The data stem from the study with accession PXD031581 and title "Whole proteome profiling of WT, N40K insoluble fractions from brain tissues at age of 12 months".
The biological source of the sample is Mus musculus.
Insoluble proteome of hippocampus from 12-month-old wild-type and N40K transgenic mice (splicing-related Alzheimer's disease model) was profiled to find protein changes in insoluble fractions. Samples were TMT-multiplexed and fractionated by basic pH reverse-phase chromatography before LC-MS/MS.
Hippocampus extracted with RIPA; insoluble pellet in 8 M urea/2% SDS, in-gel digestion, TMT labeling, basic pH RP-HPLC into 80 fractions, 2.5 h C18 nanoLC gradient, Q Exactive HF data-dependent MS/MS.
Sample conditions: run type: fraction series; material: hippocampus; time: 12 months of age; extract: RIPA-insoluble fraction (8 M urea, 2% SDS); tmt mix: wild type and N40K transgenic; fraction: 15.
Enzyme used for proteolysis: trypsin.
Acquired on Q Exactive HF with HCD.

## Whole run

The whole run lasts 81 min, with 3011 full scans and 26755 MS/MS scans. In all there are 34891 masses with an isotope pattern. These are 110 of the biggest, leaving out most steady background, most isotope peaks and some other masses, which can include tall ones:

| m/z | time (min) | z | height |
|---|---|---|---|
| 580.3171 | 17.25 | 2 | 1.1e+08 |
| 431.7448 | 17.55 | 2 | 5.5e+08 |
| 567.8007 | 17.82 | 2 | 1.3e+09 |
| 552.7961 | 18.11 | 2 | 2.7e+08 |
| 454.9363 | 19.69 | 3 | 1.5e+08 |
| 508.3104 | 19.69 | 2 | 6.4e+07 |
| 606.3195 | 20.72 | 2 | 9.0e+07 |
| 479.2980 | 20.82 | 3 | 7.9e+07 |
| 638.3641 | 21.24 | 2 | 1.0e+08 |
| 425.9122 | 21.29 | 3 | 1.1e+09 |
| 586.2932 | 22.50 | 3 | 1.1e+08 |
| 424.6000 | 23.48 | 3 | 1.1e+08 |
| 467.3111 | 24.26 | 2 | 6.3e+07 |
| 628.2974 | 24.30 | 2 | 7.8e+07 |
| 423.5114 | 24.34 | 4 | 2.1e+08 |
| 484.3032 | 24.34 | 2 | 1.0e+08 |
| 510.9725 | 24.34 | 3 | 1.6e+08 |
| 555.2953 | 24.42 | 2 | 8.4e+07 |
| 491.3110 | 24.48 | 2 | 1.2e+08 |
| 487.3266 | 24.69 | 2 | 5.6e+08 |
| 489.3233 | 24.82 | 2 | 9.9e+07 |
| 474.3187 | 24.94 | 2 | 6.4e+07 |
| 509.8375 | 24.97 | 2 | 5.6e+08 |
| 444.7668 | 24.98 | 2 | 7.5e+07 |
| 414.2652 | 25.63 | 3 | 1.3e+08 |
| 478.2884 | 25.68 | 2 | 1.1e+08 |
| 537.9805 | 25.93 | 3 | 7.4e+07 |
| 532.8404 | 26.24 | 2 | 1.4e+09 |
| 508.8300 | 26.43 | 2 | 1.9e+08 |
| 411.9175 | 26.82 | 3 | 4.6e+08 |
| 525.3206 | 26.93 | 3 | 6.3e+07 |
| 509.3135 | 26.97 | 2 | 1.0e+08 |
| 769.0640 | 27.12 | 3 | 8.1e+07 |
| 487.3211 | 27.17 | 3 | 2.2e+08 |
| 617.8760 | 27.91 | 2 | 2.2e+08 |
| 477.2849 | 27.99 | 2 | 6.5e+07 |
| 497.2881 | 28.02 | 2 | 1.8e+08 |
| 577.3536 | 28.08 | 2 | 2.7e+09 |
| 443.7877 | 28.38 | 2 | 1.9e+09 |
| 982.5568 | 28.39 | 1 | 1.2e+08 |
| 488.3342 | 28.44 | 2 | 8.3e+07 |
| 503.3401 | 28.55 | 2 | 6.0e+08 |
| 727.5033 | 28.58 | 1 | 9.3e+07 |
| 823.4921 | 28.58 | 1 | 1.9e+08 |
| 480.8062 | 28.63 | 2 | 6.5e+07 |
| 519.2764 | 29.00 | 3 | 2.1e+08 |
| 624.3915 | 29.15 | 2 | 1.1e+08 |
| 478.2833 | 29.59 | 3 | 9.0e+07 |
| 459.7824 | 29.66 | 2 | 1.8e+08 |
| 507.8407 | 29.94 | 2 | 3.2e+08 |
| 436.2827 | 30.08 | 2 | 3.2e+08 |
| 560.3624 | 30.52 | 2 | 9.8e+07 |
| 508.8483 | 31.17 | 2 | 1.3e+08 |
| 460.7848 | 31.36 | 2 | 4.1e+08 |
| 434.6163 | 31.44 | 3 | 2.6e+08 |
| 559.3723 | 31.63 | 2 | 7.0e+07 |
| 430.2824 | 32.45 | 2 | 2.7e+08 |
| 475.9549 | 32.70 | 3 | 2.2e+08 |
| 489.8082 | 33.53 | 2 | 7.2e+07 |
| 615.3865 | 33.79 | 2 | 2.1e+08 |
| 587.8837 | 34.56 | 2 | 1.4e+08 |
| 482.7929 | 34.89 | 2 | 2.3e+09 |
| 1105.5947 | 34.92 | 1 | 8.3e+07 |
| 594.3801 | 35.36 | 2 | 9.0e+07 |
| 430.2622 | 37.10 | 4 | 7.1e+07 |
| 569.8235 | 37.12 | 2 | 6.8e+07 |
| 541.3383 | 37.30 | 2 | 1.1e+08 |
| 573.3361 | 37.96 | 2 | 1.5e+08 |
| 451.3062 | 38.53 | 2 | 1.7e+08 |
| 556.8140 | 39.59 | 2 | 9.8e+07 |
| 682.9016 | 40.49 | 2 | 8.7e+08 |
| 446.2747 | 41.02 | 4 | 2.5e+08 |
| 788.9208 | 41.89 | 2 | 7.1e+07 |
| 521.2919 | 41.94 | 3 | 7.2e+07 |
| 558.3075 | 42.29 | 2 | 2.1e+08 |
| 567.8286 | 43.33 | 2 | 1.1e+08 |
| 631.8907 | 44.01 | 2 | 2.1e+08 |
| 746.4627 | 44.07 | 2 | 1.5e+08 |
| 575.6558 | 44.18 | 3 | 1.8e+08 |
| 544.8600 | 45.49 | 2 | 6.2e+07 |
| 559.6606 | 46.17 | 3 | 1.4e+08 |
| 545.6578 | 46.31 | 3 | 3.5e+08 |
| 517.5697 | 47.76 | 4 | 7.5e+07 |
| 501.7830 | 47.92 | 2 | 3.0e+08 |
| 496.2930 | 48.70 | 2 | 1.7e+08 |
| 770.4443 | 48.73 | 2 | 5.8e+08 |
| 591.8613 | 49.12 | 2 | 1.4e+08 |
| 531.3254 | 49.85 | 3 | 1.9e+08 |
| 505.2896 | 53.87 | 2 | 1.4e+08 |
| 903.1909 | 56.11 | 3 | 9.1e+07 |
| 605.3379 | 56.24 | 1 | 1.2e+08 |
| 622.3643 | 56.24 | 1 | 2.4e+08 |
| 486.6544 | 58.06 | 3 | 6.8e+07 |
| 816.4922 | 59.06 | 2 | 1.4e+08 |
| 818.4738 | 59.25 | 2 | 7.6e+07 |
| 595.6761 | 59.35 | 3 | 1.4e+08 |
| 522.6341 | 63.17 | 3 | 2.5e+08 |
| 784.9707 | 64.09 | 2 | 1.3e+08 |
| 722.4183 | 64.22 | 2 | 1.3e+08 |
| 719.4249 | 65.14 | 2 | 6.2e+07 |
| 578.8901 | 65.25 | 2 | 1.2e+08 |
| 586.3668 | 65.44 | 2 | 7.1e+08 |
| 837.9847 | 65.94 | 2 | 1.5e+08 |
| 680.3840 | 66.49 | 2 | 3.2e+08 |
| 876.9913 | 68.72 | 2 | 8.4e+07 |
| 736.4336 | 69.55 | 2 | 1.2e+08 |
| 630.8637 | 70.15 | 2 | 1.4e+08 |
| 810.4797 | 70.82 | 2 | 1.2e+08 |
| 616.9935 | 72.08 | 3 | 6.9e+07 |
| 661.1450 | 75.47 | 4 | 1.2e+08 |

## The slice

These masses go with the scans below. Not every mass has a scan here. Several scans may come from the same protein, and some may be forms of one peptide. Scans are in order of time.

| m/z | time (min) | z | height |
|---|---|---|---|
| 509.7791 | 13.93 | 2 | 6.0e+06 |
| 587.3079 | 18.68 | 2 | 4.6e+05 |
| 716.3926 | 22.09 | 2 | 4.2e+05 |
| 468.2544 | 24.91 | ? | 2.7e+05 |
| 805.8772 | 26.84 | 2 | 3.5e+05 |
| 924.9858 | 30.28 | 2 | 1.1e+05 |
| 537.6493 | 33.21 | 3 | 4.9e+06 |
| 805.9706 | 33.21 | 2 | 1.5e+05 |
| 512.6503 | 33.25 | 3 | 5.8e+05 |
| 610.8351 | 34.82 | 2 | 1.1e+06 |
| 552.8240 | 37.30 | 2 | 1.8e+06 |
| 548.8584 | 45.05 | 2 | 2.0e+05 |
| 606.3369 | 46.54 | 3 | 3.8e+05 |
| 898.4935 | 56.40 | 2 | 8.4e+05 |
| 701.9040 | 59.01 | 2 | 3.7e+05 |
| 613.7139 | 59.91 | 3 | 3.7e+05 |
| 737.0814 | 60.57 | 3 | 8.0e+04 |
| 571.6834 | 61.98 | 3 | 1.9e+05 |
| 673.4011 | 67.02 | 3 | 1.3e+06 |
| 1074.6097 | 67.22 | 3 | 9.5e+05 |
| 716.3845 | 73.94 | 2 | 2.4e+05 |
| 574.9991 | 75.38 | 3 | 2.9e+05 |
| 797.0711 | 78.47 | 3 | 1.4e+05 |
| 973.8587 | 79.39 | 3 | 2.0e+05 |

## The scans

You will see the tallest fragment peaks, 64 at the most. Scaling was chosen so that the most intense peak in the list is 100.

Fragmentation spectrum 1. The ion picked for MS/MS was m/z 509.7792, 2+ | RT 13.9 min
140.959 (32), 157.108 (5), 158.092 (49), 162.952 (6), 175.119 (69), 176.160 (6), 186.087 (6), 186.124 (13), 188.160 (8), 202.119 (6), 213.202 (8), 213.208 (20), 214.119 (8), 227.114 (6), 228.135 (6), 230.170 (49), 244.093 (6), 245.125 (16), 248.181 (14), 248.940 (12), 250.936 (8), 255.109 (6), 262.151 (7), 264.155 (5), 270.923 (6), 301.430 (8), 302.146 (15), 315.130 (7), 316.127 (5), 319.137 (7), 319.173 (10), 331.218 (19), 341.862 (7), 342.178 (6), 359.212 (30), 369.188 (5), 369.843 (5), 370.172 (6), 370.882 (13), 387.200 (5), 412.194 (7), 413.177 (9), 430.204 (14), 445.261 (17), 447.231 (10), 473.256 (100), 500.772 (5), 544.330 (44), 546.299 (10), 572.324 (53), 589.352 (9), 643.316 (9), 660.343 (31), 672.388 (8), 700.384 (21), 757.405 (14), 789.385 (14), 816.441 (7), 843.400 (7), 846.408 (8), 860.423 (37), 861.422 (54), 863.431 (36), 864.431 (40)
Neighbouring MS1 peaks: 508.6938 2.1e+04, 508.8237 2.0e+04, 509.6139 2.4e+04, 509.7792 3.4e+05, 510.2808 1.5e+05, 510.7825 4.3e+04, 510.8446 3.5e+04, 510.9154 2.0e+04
Marked peaks: 157.108 -> y1-H2O, 158.092 -> y1-NH3, 175.119 -> y1, 186.087 -> internal QG, 186.124 -> internal NV-CO, 214.119 -> internal NV, 228.135 -> internal VQ, 230.170 -> cleaved tag, 245.125 -> y2-NH3, 262.151 -> y2, 302.146 -> y3-NH3, 319.173 -> y3, 331.218 -> a1, 342.178 -> internal NVQ, 359.212 -> b1, 430.204 -> y4-NH3, 445.261 -> a2, 447.231 -> y4, 473.256 -> b2, 500.772 -> precursor-H2O^2, 544.330 -> a3, 546.299 -> y5, 572.324 -> b3, 643.316 -> y6-NH3, 660.343 -> y6, 672.388 -> a4, 700.384 -> b4, 757.405 -> b5
Match: [TMT6plex]-ENVQGSR
Chance of being right: 0.99
Source protein: Laminin subunit alpha-5 (Lama5, Q61001)

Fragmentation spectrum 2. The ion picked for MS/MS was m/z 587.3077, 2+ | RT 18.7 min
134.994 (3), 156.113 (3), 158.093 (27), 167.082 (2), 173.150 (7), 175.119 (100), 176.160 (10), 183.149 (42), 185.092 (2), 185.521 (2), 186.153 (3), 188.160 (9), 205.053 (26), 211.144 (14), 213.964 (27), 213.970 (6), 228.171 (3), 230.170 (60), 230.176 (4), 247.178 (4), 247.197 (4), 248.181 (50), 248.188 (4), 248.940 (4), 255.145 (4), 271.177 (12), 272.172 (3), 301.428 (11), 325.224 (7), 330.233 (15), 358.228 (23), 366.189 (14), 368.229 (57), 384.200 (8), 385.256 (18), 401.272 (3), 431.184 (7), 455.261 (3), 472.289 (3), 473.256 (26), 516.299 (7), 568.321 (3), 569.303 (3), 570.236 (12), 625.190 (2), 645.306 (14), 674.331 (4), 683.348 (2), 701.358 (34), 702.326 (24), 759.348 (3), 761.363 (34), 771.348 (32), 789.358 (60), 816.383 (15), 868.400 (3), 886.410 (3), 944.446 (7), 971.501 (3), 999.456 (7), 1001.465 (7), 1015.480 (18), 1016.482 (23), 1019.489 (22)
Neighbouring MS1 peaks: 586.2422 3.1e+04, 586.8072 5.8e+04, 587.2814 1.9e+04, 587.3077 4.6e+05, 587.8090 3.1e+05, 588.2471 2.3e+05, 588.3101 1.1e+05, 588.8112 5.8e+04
Marked peaks: 158.093 -> y1-NH3, 167.082 -> internal SP-H2O, 175.119 -> y1, 183.149 -> internal PI-CO, 185.092 -> internal SP, 211.144 -> internal PI, 230.170 -> cleaved tag, 271.177 -> y2-NH3, 330.233 -> a1, 358.228 -> b1, 368.229 -> y3-NH3, 385.256 -> y3, 455.261 -> y4-NH3, 472.289 -> y4, 473.256 -> b2, 568.321 -> y6-H2O, 569.303 -> y6-NH3, 645.306 -> b4, 674.331 -> a5, 683.348 -> y7-H2O, 701.358 -> y7, 702.326 -> b5, 761.363 -> a6, 771.348 -> b6-H2O, 789.358 -> b6, 816.383 -> y8, 868.400 -> b7-H2O, 886.410 -> b7
Match: [TMT6plex]-QDDGGSPIR
Chance of being right: 0.99
Source protein: Neural cell adhesion molecule 1 (Ncam1, P13595)

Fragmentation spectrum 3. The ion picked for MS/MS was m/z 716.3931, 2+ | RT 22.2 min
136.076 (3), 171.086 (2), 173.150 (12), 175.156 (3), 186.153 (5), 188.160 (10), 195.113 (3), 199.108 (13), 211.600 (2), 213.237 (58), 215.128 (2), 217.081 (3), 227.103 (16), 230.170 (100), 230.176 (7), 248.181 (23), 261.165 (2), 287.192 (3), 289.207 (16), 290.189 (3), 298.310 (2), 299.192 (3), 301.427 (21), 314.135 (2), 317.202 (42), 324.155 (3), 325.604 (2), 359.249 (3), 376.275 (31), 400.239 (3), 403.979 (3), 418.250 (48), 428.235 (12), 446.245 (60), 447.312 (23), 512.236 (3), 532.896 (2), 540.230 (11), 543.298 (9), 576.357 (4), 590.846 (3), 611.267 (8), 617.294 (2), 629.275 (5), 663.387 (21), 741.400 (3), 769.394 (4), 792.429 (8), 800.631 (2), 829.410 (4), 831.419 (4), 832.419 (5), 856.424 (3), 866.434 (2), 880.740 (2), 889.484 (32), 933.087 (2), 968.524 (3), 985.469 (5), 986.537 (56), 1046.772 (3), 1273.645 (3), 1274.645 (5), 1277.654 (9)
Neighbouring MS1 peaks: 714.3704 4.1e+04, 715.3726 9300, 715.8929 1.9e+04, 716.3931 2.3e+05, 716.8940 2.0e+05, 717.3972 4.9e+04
Marked peaks: 195.113 -> internal PP, 199.108 -> internal EP-CO, 217.081 -> internal ES, 227.103 -> internal EP, 230.170 -> cleaved tag, 289.207 -> a1, 314.135 -> internal PES, 317.202 -> b1, 324.155 -> internal EPP, 359.249 -> y1-NH3, 376.275 -> y1, 418.250 -> a2, 428.235 -> b2-H2O, 446.245 -> b2, 447.312 -> y2, 540.230 -> internal PPESE, 543.298 -> b3, 576.357 -> y3, 611.267 -> internal PPESEA, 663.387 -> y4, 741.400 -> a5, 769.394 -> b5, 792.429 -> y5, 856.424 -> b6, 889.484 -> y6, 968.524 -> y7-H2O, 985.469 -> b7, 986.537 -> y7
Match: [TMT6plex]-SEPPESEAK[TMT6plex]
Chance of being right: 0.99
Source protein: Neural cell adhesion molecule 1 (Ncam1, P13595)

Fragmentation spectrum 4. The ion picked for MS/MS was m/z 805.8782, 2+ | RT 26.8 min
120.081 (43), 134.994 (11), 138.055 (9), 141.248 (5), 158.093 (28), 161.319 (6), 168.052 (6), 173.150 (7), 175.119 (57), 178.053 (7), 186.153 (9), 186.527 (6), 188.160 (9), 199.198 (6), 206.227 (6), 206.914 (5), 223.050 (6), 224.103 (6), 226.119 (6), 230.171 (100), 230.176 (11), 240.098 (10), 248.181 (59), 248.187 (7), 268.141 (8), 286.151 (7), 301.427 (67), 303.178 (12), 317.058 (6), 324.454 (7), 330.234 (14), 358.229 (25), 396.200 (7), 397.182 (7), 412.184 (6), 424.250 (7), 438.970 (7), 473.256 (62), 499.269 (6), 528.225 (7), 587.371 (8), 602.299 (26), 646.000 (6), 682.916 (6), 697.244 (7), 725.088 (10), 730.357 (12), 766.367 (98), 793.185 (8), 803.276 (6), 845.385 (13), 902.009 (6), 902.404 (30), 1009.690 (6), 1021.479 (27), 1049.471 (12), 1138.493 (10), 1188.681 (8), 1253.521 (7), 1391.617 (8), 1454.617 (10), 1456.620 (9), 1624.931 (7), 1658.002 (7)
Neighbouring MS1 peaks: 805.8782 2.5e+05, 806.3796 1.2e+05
Marked peaks: 120.081 -> immonium F, 158.093 -> y1-NH3, 175.119 -> y1, 230.171 -> cleaved tag, 286.151 -> y2-NH3, 303.178 -> y2, 330.234 -> a1, 358.229 -> b1, 473.256 -> b2, 602.299 -> b3, 730.357 -> b4, 766.367 -> y6, 845.385 -> b5, 902.404 -> b6, 1021.479 -> a7, 1049.471 -> b7, 1138.493 -> y9, 1253.521 -> y10
Match: [TMT6plex]-QDEQN[Deamidated]GFMQQR
Chance of being right: 0.99
Source protein: Protein piccolo (Pclo, Q9QYX7)

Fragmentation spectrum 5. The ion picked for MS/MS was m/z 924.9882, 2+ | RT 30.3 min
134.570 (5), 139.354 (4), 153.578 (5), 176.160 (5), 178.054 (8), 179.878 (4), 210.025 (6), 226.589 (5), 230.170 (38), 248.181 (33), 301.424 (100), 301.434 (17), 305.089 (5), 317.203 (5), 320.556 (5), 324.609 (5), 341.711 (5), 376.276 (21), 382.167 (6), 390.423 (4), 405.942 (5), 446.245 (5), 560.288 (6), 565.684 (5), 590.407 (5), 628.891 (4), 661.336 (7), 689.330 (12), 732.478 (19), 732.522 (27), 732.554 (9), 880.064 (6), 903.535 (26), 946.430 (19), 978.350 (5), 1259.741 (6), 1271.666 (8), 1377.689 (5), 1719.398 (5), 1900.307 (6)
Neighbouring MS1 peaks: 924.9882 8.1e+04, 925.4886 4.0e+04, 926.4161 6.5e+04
Marked peaks: 230.170 -> cleaved tag, 317.203 -> b1, 376.276 -> y1, 446.245 -> b2, 560.288 -> b3, 590.407 -> y3, 661.336 -> a4, 689.330 -> b4, 903.535 -> y6, 946.430 -> b6, 1271.666 -> y9-H2O
Match: [TMT6plex]-SENEEQPESTLK[TMT6plex]
Chance of being right: 0.99
Source protein: Transcription elongation factor A protein-like 1 (Tceal1, Q921P9)

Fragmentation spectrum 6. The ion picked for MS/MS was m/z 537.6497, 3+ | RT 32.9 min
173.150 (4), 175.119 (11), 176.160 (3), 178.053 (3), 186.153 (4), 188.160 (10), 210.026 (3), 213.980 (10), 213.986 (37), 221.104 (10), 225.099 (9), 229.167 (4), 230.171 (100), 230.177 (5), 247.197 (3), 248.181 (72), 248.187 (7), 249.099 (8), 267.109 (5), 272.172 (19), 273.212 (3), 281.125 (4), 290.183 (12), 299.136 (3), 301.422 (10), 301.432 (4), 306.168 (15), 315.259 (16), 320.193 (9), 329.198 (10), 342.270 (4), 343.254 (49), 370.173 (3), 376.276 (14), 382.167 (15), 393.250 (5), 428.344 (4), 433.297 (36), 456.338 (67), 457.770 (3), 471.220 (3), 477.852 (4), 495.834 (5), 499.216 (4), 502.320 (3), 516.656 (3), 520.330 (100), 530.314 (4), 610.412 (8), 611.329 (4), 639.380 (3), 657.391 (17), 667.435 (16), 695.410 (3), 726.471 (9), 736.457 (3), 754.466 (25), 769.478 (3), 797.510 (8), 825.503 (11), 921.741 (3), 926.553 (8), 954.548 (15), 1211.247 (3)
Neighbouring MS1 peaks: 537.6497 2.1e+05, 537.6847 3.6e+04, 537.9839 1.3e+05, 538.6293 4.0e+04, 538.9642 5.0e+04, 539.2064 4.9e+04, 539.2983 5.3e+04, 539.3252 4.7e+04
Marked peaks: 225.099 -> internal HS, 230.171 -> cleaved tag, 249.099 -> internal EH-H2O, 267.109 -> internal EH, 299.136 -> internal PGGS, 315.259 -> a1, 320.193 -> y4-H2O^2, 329.198 -> y4^2, 343.254 -> b1, 370.173 -> internal PGGSA, 376.276 -> y1, 428.344 -> a2, 433.297 -> y2, 456.338 -> b2, 499.216 -> internal PGGSAE, 502.320 -> y3-H2O, 520.330 -> y3, 610.412 -> b4, 639.380 -> y4-H2O, 657.391 -> y4, 667.435 -> b5, 726.471 -> a6, 736.457 -> b6-H2O, 754.466 -> b6, 797.510 -> a7, 825.503 -> b7, 926.553 -> a8, 954.548 -> b8
Match: [TMT6plex]-ILPGGSAEHSGK[TMT6plex]
Chance of being right: 0.99
Source protein: Protein piccolo (Pclo, Q9QYX7)

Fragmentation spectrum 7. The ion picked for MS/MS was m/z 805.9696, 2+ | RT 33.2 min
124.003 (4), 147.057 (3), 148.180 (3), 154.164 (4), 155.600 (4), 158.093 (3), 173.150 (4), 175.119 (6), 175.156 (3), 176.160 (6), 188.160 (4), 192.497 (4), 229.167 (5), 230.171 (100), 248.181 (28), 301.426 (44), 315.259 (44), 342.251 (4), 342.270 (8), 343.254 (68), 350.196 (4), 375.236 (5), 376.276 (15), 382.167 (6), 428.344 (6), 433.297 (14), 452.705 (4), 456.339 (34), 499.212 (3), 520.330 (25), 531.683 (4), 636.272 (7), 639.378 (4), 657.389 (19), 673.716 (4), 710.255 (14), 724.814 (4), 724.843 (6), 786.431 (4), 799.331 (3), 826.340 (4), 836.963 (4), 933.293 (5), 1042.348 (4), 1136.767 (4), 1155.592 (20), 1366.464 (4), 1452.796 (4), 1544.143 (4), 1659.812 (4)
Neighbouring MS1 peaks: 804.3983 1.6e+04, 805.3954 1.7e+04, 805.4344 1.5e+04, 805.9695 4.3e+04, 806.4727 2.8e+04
Same neutral mass as scan 6, in a different charge state and at about the same time. Shared peaks include that scan's b1, b2, y1, y2, y3 and y4.
Marked peaks: 230.171 -> cleaved tag, 315.259 -> a1, 343.254 -> b1, 376.276 -> y1, 428.344 -> a2, 433.297 -> y2, 456.339 -> b2, 499.212 -> internal PGGSAE, 520.330 -> y3, 639.378 -> y4-H2O, 657.389 -> y4, 786.431 -> y5, 1155.592 -> y10
Match: [TMT6plex]-ILPGGSAEHSGK[TMT6plex]
Chance of being right: 0.99
Source protein: Protein piccolo (Pclo, Q9QYX7)

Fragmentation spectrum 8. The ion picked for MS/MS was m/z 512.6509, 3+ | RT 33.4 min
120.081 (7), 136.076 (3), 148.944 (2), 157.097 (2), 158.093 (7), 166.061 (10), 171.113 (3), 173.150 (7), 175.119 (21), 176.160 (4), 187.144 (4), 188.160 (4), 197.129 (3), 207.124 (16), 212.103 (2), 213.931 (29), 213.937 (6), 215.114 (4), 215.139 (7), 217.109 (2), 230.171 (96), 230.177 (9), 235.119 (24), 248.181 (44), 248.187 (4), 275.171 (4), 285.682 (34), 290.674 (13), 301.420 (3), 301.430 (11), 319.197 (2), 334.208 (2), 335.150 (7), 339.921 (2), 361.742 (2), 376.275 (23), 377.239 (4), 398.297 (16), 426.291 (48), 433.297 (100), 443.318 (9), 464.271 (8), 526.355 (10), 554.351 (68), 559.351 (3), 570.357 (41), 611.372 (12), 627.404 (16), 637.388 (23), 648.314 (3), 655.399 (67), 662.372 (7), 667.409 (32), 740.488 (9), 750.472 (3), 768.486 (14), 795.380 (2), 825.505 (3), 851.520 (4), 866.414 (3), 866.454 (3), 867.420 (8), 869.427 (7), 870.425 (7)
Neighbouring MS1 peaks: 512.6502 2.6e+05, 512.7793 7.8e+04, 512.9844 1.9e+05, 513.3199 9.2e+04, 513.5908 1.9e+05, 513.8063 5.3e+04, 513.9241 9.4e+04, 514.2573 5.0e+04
Marked peaks: 187.144 -> internal TI-CO, 197.129 -> internal TI-H2O, 207.124 -> internal PH-CO, 215.139 -> internal TI, 230.171 -> cleaved tag, 235.119 -> internal PH, 285.682 -> y3^2, 334.208 -> y4^2, 376.275 -> y1, 398.297 -> a2, 426.291 -> b2, 433.297 -> y2, 526.355 -> a3, 554.351 -> b3, 570.357 -> y3, 627.404 -> a4, 637.388 -> b4-H2O, 655.399 -> b4, 667.409 -> y4, 740.488 -> a5, 750.472 -> b5-H2O, 768.486 -> b5, 851.520 -> b6-H2O
Match: [TMT6plex]-PVQTITPHGK[TMT6plex]
Chance of being right: 0.99
Source protein: Syntaxin-binding protein 5 (Stxbp5, Q8K400)

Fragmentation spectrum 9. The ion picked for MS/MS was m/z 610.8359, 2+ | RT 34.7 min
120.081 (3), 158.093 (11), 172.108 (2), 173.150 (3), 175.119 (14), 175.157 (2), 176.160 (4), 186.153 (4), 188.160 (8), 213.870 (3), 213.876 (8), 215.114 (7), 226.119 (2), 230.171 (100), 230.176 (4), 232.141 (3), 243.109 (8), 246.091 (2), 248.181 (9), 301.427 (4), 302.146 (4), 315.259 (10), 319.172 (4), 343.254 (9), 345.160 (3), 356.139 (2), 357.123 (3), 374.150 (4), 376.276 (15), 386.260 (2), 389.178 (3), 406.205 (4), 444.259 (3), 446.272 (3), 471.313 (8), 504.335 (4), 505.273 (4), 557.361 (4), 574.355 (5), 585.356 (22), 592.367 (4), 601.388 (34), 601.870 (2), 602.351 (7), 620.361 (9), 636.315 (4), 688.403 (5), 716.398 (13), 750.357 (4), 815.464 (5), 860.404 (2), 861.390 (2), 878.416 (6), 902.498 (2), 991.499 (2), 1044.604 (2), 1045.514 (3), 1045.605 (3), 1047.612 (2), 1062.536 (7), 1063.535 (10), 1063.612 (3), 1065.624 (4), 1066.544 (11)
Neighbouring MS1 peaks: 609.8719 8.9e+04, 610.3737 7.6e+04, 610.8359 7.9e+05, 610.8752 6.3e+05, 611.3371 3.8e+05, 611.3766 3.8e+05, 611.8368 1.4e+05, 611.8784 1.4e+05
Marked peaks: 158.093 -> y1-NH3, 175.119 -> y1, 215.114 -> y2-NH3, 230.171 -> cleaved tag, 232.141 -> y2, 302.146 -> y3-NH3, 315.259 -> a1, 319.172 -> y3, 343.254 -> b1, 345.160 -> internal NMV, 374.150 -> internal QNM, 389.178 -> y4-NH3, 406.205 -> y4, 471.313 -> b2, 505.273 -> y5, 557.361 -> a3, 585.356 -> b3, 636.315 -> y6, 688.403 -> a4, 716.398 -> b4, 750.357 -> y7, 815.464 -> b5, 860.404 -> y8-H2O, 861.390 -> y8-NH3, 878.416 -> y8, 902.498 -> b6
Match: [TMT6plex]-IQNMVSSGR
Chance of being right: 0.99
Source protein: Monofunctional C1-tetrahydrofolate synthase, mitochondrial (Mthfd1l, Q3V3R1)

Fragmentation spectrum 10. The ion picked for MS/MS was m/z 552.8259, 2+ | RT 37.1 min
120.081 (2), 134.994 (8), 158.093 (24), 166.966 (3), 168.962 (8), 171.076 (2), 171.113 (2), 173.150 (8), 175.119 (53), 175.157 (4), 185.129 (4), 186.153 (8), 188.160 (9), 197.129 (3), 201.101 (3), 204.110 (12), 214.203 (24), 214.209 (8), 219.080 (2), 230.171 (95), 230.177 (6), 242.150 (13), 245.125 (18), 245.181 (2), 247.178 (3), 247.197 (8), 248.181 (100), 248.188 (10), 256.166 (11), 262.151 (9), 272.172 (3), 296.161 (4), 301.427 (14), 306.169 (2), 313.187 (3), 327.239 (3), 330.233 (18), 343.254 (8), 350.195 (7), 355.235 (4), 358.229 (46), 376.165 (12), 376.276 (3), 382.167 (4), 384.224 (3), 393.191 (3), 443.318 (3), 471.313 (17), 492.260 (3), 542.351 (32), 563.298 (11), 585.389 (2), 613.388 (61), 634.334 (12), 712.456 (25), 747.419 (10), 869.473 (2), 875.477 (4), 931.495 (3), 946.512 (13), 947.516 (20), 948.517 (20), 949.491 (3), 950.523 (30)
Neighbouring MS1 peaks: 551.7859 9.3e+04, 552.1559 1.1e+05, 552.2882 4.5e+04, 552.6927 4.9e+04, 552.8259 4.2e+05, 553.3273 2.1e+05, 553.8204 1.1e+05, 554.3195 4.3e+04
Marked peaks: 158.093 -> y1-NH3, 171.113 -> internal AV, 175.119 -> y1, 185.129 -> internal IA, 219.080 -> internal MS, 230.171 -> cleaved tag, 242.150 -> internal AAV, 245.125 -> y2-NH3, 256.166 -> internal IAA, 262.151 -> y2, 330.233 -> a1, 355.235 -> internal IAAV, 358.229 -> b1, 376.165 -> y3-NH3, 393.191 -> y3, 443.318 -> a2, 471.313 -> b2, 492.260 -> y4, 542.351 -> b3, 563.298 -> y5, 585.389 -> a4, 613.388 -> b4, 634.334 -> y6, 712.456 -> b5, 747.419 -> y7
Match: [TMT6plex]-QIAAVMSR
Chance of being right: 0.99
Source protein: Protein piccolo (Pclo, Q9QYX7)

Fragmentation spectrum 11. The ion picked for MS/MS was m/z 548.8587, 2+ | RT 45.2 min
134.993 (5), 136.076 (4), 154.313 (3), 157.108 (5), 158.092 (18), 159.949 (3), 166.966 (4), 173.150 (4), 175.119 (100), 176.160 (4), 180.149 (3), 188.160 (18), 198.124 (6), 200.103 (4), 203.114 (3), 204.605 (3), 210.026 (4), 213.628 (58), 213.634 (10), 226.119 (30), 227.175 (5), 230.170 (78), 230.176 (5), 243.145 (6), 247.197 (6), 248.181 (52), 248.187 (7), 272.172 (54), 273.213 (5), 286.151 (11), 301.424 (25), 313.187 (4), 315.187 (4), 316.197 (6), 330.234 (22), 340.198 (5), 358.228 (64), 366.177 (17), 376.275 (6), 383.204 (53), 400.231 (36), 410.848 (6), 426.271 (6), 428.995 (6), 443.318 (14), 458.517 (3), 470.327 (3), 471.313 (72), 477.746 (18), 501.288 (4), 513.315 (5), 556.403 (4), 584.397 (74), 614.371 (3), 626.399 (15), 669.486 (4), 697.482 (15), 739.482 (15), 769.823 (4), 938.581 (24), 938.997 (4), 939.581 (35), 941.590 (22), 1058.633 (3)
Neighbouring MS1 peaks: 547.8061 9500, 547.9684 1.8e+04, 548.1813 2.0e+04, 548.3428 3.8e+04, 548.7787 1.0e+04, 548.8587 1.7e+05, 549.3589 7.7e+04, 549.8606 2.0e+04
Marked peaks: 157.108 -> y1-H2O, 158.092 -> y1-NH3, 175.119 -> y1, 198.124 -> internal PQ-CO, 226.119 -> internal PQ, 227.175 -> internal II, 230.170 -> cleaved tag, 286.151 -> y2-NH3, 330.234 -> a1, 358.228 -> b1, 383.204 -> y3-NH3, 400.231 -> y3, 443.318 -> a2, 471.313 -> b2, 513.315 -> y4, 556.403 -> a3, 584.397 -> b3, 626.399 -> y5, 669.486 -> a4, 697.482 -> b4, 739.482 -> y6
Match: [TMT6plex]-QIIIPQR
Chance of being right: 0.98
Source protein: Lon protease homolog 2, peroxisomal (Lonp2, Q9DBN5)

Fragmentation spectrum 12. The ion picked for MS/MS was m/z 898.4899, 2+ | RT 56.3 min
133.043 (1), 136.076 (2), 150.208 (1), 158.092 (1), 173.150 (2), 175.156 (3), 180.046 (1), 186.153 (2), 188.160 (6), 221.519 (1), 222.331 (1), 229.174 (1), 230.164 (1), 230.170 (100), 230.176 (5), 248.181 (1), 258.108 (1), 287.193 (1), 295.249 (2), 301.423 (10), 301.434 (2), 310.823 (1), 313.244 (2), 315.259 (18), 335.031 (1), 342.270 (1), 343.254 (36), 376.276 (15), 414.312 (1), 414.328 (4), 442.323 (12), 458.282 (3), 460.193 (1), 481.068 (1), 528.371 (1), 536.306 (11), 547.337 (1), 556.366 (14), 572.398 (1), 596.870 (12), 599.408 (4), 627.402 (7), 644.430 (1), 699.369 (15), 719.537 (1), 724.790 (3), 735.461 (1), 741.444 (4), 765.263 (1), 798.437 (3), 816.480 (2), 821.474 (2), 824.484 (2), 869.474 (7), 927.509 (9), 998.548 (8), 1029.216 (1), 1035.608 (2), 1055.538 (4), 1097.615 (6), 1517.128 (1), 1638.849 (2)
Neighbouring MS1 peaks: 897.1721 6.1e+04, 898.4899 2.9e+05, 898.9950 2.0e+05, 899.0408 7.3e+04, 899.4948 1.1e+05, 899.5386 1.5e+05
Marked peaks: 133.043 -> immonium C(cam), 136.076 -> immonium Y, 230.170 -> cleaved tag, 258.108 -> internal GEA, 315.259 -> a1, 343.254 -> b1, 376.276 -> y1, 414.328 -> a2, 442.323 -> b2, 528.371 -> a3, 536.306 -> y2, 556.366 -> b3, 599.408 -> a4, 627.402 -> b4, 699.369 -> y3, 741.444 -> b5, 798.437 -> y4, 869.474 -> y5, 927.509 -> b7, 998.548 -> b8, 1055.538 -> y7, 1097.615 -> b9
Match: [TMT6plex]-LVNANGEAVYC[Carbamidomethyl]K[TMT6plex]
Chance of being right: 0.90
Source protein: Catalase (CAT, P00432, Bos taurus), a common contaminant

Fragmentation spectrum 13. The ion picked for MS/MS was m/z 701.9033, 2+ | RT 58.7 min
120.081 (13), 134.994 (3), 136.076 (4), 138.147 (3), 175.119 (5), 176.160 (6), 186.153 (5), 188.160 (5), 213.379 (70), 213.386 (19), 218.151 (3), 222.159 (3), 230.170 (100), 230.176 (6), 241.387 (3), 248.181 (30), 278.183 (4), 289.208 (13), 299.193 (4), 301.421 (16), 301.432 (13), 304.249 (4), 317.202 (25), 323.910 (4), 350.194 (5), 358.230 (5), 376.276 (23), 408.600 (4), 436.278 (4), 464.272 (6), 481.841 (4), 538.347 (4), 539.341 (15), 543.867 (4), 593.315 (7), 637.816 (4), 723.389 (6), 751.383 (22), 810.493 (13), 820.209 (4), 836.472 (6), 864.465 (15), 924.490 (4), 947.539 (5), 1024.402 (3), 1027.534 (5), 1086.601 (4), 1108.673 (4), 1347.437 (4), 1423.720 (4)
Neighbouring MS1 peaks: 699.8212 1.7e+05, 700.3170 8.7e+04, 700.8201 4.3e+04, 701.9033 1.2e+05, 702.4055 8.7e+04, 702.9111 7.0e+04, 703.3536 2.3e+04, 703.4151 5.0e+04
Marked peaks: 120.081 -> immonium F, 136.076 -> immonium Y, 230.170 -> cleaved tag, 289.208 -> a1, 317.202 -> b1, 376.276 -> y1, 436.278 -> a2, 464.272 -> b2, 539.341 -> y2, 593.315 -> b3, 723.389 -> a5, 751.383 -> b5, 810.493 -> y5, 836.472 -> a6, 864.465 -> b6, 1027.534 -> b7, 1086.601 -> y7
Match: [TMT6plex]-SFEGTLYK[TMT6plex]
Chance of being right: 0.99
Source protein: Myotubularin-related protein 13 (Sbf2, E9PXF8)

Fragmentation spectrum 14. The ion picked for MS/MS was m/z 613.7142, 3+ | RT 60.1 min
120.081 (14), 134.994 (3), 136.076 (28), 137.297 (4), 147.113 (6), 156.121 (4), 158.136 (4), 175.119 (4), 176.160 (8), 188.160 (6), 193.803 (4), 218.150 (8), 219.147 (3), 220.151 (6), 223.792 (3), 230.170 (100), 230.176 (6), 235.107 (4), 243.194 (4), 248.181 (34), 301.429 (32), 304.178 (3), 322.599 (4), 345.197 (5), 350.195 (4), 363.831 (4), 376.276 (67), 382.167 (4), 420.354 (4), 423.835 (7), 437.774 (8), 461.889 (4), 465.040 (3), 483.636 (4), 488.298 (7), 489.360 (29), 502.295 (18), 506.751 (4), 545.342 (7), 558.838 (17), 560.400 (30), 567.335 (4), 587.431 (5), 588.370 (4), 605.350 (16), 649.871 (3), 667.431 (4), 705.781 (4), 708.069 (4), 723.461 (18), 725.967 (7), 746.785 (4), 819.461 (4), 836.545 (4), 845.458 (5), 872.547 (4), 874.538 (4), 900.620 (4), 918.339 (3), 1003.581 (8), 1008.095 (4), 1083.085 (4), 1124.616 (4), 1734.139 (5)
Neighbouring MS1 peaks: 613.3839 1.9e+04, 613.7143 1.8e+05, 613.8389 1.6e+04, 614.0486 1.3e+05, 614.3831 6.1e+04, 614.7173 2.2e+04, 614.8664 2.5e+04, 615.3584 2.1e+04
Marked peaks: 136.076 -> immonium Y, 230.170 -> cleaved tag, 376.276 -> y1, 437.774 -> b4^2, 489.360 -> y2, 502.295 -> b5^2, 558.838 -> b6^2, 560.400 -> y3, 587.431 -> b1, 723.461 -> y4, 836.545 -> y5, 874.538 -> b4, 1003.581 -> b5
Match: [TMT6plex]-K[TMT6plex]GTEELYAIK[TMT6plex]
Chance of being right: 0.99
Source protein: Protein kinase C alpha type (Prkca, P20444)

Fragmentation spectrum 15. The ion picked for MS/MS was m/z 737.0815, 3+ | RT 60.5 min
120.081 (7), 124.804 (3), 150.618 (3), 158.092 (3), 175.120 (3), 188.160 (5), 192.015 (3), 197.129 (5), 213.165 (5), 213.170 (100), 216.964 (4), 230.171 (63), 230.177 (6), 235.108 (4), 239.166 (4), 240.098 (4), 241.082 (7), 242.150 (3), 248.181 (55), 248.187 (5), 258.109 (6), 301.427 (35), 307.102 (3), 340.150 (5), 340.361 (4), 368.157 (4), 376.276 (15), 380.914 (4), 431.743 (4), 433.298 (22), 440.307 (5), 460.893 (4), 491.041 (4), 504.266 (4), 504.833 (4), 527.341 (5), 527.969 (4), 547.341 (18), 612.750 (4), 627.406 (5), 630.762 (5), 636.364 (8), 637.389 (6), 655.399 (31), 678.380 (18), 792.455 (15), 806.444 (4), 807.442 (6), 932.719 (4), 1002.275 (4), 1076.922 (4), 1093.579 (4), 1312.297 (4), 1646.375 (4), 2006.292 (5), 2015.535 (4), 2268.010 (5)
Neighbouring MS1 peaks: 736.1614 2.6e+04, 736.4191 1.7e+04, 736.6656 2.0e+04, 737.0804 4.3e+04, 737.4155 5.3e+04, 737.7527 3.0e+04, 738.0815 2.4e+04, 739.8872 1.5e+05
Marked peaks: 230.171 -> cleaved tag, 376.276 -> y1, 433.298 -> y2, 440.307 -> b2, 527.341 -> b3, 547.341 -> y3, 627.406 -> a4, 637.389 -> b4-H2O, 655.399 -> b4, 678.380 -> y4, 792.455 -> b5, 806.444 -> y5
Match: [TMT6plex]-PLSQHQEQILQMNGK[TMT6plex]
Chance of being right: 0.99
Source protein: Protein piccolo (Pclo, Q9QYX7)

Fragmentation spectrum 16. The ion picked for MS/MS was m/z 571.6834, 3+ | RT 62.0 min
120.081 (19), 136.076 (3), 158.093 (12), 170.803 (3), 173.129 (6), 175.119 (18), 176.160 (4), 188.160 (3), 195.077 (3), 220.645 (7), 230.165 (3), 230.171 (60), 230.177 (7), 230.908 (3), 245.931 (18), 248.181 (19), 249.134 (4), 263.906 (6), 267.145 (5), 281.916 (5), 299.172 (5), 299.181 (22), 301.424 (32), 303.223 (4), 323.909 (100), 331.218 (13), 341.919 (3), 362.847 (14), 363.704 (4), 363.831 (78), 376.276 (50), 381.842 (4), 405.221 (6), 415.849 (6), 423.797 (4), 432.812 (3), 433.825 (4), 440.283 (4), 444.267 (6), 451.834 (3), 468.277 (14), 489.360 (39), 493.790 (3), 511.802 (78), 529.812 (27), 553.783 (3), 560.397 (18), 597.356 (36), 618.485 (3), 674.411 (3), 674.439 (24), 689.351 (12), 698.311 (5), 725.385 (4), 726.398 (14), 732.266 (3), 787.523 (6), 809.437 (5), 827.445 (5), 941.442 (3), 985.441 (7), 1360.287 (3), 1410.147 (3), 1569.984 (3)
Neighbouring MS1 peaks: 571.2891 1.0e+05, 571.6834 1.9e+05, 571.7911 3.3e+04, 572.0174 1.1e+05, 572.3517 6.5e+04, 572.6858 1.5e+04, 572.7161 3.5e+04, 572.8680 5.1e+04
Marked peaks: 230.171 -> cleaved tag, 299.172 -> internal INA, 299.181 -> b3^2, 303.223 -> a1, 331.218 -> b1, 363.704 -> b4^2, 376.276 -> y1, 405.221 -> b5-H2O^2, 489.360 -> y2, 560.397 -> y3, 597.356 -> b3, 674.439 -> y4, 726.398 -> b4, 787.523 -> y5, 809.437 -> b5-H2O, 827.445 -> b5
Match: [TMT6plex]-TH[Oxidation]IETVINALK[TMT6plex]
Chance of being right: 0.25
Could also be: another sequence or form [0.75]
Source protein: AP-2 complex subunit alpha-2 (Ap2a2, P17427), if the peptide is right

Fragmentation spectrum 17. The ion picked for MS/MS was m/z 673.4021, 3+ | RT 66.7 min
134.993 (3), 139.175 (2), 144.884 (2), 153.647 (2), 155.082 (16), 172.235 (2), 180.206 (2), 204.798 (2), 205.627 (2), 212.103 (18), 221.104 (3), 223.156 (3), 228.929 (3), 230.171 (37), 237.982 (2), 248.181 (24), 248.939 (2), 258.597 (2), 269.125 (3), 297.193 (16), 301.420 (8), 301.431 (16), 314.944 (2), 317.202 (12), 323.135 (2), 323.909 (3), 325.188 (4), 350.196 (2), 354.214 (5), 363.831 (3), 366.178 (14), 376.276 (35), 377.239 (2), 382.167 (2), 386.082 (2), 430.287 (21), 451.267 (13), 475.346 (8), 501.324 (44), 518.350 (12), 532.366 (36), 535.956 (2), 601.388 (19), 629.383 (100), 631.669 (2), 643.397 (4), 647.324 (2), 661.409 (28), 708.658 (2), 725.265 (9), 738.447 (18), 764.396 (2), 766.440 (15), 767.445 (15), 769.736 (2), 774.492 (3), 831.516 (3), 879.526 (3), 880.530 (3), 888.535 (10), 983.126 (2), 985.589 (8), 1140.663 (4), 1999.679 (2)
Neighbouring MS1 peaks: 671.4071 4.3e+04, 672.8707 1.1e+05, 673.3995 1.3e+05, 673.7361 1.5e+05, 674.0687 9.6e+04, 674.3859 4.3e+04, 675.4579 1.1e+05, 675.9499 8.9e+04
Marked peaks: 155.082 -> internal PG, 212.103 -> internal GPG, 230.171 -> cleaved tag, 269.125 -> internal GPGG, 317.202 -> b1, 325.188 -> internal PGGI, 366.178 -> internal PGPGG, 376.276 -> y1, 430.287 -> b2, 475.346 -> y2, 501.324 -> b3, 532.366 -> y3, 601.388 -> a4, 629.383 -> b4, 643.397 -> y4-H2O, 661.409 -> y4, 738.447 -> a5, 766.440 -> b5, 774.492 -> y5, 831.516 -> y6, 879.526 -> b6, 880.530 -> b6 13C, 888.535 -> y7, 985.589 -> y8
Match: [TMT6plex]-SLAQHIPGPGGIEGVK[TMT6plex]
Chance of being right: 0.99
Source protein: Syntaxin-binding protein 5 (Stxbp5, Q8K400)

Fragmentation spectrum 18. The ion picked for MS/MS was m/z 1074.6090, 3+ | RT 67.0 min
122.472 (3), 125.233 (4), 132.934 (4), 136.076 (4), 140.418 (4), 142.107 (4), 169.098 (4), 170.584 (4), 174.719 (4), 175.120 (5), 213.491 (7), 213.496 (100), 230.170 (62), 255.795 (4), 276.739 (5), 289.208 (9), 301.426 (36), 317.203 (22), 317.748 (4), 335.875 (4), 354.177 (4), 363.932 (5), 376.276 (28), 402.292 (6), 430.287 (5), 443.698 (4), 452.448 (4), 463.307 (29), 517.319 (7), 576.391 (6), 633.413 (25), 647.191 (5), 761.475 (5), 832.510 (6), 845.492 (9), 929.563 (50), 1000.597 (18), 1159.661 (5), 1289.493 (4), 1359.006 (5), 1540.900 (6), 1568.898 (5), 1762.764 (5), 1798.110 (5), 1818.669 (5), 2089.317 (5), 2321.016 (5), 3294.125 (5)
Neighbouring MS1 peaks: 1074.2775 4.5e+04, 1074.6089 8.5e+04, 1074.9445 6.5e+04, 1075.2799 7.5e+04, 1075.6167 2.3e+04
Marked peaks: 169.098 -> internal AP, 230.170 -> cleaved tag, 289.208 -> a1, 317.203 -> b1, 354.177 -> internal PAQG, 376.276 -> y1, 402.292 -> a2, 430.287 -> b2, 463.307 -> y2, 517.319 -> b3, 576.391 -> y3, 633.413 -> y4, 761.475 -> y5, 832.510 -> y6, 845.492 -> b6, 929.563 -> y7, 1000.597 -> y8, 1159.661 -> b9, 1540.900 -> a13, 1568.898 -> b13
Match: [TMT6plex]-SISQTVTGRPLQAPPTSAAQAPAQGLSK[TMT6plex] as its M+1 isotope
Chance of being right: 0.98
Source protein: Protein piccolo (Pclo, Q9QYX7)

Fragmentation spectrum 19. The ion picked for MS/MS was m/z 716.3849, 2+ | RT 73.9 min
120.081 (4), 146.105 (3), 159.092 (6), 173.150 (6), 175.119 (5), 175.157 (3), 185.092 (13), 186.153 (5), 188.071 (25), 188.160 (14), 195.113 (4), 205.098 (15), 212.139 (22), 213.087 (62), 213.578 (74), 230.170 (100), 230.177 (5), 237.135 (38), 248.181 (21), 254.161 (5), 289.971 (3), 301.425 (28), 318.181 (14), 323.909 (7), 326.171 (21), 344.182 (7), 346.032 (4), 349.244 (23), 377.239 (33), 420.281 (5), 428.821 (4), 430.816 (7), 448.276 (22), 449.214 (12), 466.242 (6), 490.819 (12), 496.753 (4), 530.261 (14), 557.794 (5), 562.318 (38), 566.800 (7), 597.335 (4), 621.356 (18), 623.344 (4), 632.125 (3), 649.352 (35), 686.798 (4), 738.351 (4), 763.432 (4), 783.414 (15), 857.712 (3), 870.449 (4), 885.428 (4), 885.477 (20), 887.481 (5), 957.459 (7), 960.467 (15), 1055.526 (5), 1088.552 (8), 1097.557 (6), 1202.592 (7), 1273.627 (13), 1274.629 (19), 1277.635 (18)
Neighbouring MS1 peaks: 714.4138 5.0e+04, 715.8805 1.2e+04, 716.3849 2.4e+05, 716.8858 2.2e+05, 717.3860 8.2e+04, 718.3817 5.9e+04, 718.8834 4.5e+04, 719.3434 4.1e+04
Marked peaks: 120.081 -> immonium F, 159.092 -> immonium W, 205.098 -> y1, 230.170 -> cleaved tag, 318.181 -> y2, 326.171 -> internal PDL, 349.244 -> a1, 377.239 -> b1, 420.281 -> a2, 448.276 -> b2, 466.242 -> internal PRPD, 530.261 -> y4, 557.794 -> b8^2, 562.318 -> b3, 621.356 -> a4, 649.352 -> b4, 783.414 -> y6, 870.449 -> y7, 885.477 -> b6-NH3, 1055.526 -> y9, 1097.557 -> b8-NH3
Match: [TMT6plex]-FANSPRPDLW
Chance of being right: 0.99
Source protein: Laminin subunit alpha-5 (Lama5, Q61001) (or a close relative)

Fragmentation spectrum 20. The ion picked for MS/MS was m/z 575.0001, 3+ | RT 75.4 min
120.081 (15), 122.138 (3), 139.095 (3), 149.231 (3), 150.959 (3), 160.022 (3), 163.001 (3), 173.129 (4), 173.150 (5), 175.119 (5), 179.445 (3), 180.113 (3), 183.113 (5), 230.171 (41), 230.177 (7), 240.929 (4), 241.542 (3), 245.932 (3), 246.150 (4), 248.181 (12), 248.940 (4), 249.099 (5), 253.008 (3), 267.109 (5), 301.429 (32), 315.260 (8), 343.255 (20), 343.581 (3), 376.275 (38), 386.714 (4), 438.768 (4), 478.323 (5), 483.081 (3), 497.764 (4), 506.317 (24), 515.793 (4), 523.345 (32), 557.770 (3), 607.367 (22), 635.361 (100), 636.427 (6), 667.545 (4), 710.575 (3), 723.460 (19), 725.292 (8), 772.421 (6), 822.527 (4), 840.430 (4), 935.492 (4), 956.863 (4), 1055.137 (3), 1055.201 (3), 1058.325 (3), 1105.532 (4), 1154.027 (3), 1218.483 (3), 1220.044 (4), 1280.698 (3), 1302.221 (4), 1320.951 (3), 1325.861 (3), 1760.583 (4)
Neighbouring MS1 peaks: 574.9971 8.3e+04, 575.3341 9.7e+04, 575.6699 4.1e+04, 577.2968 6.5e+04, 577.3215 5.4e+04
Marked peaks: 120.081 -> immonium F, 230.171 -> cleaved tag, 249.099 -> internal EH-H2O, 267.109 -> internal EH, 315.260 -> a1, 343.255 -> b1, 376.275 -> y1, 386.714 -> b4^2, 478.323 -> a2, 506.317 -> b2, 523.345 -> y2, 607.367 -> a3, 635.361 -> b3, 636.427 -> y3, 723.460 -> y4, 772.421 -> b4, 822.527 -> y5
Match: [TMT6plex]-LYEHEVSLFK[TMT6plex]
Chance of being right: 0.99
Source protein: CCAAT/enhancer-binding protein zeta (Cebpz, P53569)

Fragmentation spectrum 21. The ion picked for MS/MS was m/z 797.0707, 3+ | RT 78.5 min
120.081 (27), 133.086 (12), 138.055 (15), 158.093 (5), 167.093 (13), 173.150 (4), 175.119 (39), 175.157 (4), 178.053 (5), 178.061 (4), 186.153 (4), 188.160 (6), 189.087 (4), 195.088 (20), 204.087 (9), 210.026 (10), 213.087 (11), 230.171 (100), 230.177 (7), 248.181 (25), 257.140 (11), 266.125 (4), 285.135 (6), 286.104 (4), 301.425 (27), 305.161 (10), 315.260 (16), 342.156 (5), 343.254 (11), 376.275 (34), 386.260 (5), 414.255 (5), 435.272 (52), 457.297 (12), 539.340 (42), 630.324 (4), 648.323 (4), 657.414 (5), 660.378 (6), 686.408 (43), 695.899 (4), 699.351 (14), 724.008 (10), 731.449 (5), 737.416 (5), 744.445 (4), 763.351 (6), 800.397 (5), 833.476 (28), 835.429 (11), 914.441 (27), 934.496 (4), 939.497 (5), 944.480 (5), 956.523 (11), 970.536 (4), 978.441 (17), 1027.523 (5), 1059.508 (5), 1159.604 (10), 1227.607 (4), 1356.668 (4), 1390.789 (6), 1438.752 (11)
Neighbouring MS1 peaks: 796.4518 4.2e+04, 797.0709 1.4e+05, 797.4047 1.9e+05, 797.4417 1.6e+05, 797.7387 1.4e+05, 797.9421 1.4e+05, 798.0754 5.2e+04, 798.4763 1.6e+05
Marked peaks: 120.081 -> immonium F, 230.171 -> cleaved tag, 266.125 -> internal AGH, 342.156 -> internal GHF, 376.275 -> y1, 386.260 -> a2, 414.255 -> b2, 539.340 -> y2, 648.323 -> b4, 686.408 -> y3, 699.351 -> b5-CH4SO, 763.351 -> b5, 800.397 -> b6-CH4SO, 833.476 -> y4, 914.441 -> b7-CH4SO, 970.536 -> y5, 978.441 -> b7, 1027.523 -> b8-CH4SO, 1227.607 -> b10-CH4SO
Match: [TMT6plex]-PSM[Oxidation]SDTNLAEAGHFFYK[TMT6plex]
Chance of being right: 0.95
Source protein: Protein piccolo (Pclo, Q9QYX7)

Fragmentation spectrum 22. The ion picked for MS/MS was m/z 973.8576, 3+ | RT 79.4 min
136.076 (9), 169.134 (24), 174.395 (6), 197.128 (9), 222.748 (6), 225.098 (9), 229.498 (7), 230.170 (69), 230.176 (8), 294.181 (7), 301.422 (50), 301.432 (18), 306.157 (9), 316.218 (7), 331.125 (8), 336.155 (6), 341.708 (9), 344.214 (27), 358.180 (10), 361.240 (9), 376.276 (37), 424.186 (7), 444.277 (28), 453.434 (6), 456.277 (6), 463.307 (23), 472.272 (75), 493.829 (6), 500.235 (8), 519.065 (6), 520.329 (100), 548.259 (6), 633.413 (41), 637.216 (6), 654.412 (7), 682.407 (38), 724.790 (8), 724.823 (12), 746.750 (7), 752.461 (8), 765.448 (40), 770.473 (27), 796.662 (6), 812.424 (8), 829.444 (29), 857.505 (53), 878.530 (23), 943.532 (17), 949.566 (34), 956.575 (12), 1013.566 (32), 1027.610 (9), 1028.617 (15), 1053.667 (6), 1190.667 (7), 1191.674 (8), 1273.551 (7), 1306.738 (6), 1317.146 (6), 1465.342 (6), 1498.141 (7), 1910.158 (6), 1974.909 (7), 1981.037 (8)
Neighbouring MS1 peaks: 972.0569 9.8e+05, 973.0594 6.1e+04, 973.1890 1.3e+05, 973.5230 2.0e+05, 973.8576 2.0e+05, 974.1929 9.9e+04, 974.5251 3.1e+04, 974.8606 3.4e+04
Marked peaks: 136.076 -> immonium Y, 169.134 -> internal PV-CO, 197.128 -> internal PV, 225.098 -> internal SH, 230.170 -> cleaved tag, 316.218 -> a1, 331.125 -> internal TDN, 336.155 -> internal TYA, 344.214 -> b1, 358.180 -> internal PLM[Oxidation], 376.276 -> y1, 444.277 -> a2, 463.307 -> y2, 472.272 -> b2, 500.235 -> internal PVSTD, 520.329 -> y3, 633.413 -> y4, 654.412 -> a4, 682.407 -> b4, 752.461 -> y5-H2O, 765.448 -> b5-CH4SO, 770.473 -> y5, 812.424 -> b5-NH3, 829.444 -> b5, 857.505 -> y6, 878.530 -> b6-CH4SO, 949.566 -> b7-CH4SO, 956.575 -> y7, 1013.566 -> b7, 1027.610 -> y8, 1028.617 -> y8 13C, 1190.667 -> y9, 1191.674 -> b9-H2O
Match: [TMT6plex]-NQPLM[Oxidation]IAPVSTDNTYAVSHLGSK[TMT6plex] as its M+2 isotope
Chance of being right: 0.95
Source protein: Protein piccolo (Pclo, Q9QYX7)

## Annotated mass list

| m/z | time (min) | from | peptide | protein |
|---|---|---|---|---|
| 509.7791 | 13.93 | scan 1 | [TMT6plex]-ENVQGSR | Lama5 |
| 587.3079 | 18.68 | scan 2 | [TMT6plex]-QDDGGSPIR | Ncam1 |
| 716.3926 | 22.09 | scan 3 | [TMT6plex]-SEPPESEAK[TMT6plex] | Ncam1 |
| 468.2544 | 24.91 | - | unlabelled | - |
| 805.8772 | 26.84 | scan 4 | [TMT6plex]-QDEQN[Deamidated]GFMQQR | Pclo |
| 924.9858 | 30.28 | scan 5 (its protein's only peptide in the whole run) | [TMT6plex]-SENEEQPESTLK[TMT6plex] | Tceal1 (rests on one peptide) |
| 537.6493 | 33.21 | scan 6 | [TMT6plex]-ILPGGSAEHSGK[TMT6plex] | Pclo |
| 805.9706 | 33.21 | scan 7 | [TMT6plex]-ILPGGSAEHSGK[TMT6plex] | Pclo |
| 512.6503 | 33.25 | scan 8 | [TMT6plex]-PVQTITPHGK[TMT6plex] | Stxbp5 |
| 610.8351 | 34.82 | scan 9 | [TMT6plex]-IQNMVSSGR | Mthfd1l |
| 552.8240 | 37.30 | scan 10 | [TMT6plex]-QIAAVMSR | Pclo |
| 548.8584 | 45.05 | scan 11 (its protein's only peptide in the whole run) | [TMT6plex]-QIIIPQR | Lonp2 (rests on one peptide) |
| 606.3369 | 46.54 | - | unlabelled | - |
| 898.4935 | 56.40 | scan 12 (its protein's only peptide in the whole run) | [TMT6plex]-LVNANGEAVYC[Carbamidomethyl]K[TMT6plex] | CAT of Bos taurus, a contaminant (rests on one peptide) |
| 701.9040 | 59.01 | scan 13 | [TMT6plex]-SFEGTLYK[TMT6plex] | Sbf2 |
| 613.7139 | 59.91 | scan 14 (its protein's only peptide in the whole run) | [TMT6plex]-K[TMT6plex]GTEELYAIK[TMT6plex] | Prkca (rests on one peptide) |
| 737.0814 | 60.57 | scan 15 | [TMT6plex]-PLSQHQEQILQMNGK[TMT6plex] | Pclo |
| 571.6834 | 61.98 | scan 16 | [TMT6plex]-TH[Oxidation]IETVINALK[TMT6plex] (only a guess) | Ap2a2, if the peptide is right |
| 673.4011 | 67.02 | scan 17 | [TMT6plex]-SLAQHIPGPGGIEGVK[TMT6plex] | Stxbp5 |
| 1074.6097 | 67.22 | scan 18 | [TMT6plex]-SISQTVTGRPLQAPPTSAAQAPAQGLSK[TMT6plex] as its M+1 isotope | Pclo |
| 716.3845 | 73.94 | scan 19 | [TMT6plex]-FANSPRPDLW | Lama5 (or a close relative) |
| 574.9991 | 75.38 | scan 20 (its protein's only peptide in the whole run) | [TMT6plex]-LYEHEVSLFK[TMT6plex] | Cebpz (rests on one peptide) |
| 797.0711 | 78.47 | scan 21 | [TMT6plex]-PSM[Oxidation]SDTNLAEAGHFFYK[TMT6plex] | Pclo |
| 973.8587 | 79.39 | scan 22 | [TMT6plex]-NQPLM[Oxidation]IAPVSTDNTYAVSHLGSK[TMT6plex] as its M+2 isotope | Pclo |

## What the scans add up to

- Scans 1 and 19: 2 peptides of Laminin subunit alpha-5 (Lama5, Q61001). These scans cover residues 166-175 and 1605-1611 of its 3718 residues. 1 of the peptides could also come from a close relative.
- Scans 2 and 3: 2 peptides of Neural cell adhesion molecule 1 (Ncam1, P13595). These scans cover residues 625-633 and 1084-1092 of its 1115 residues.
- Scans 4, 6, 7, 10, 15, 18, 21 and 22: 7 peptides of Protein piccolo (Pclo, Q9QYX7). These scans cover residues 52-59, 502-529, 1912-1922, 2921-2937, 3911-3933, 4400-4414 and 4465-4476 of its 5068 residues.
- Scans 8 and 17: 2 peptides of Syntaxin-binding protein 5 (Stxbp5, Q8K400). These scans cover residues 273-282 and 1077-1092 of its 1152 residues.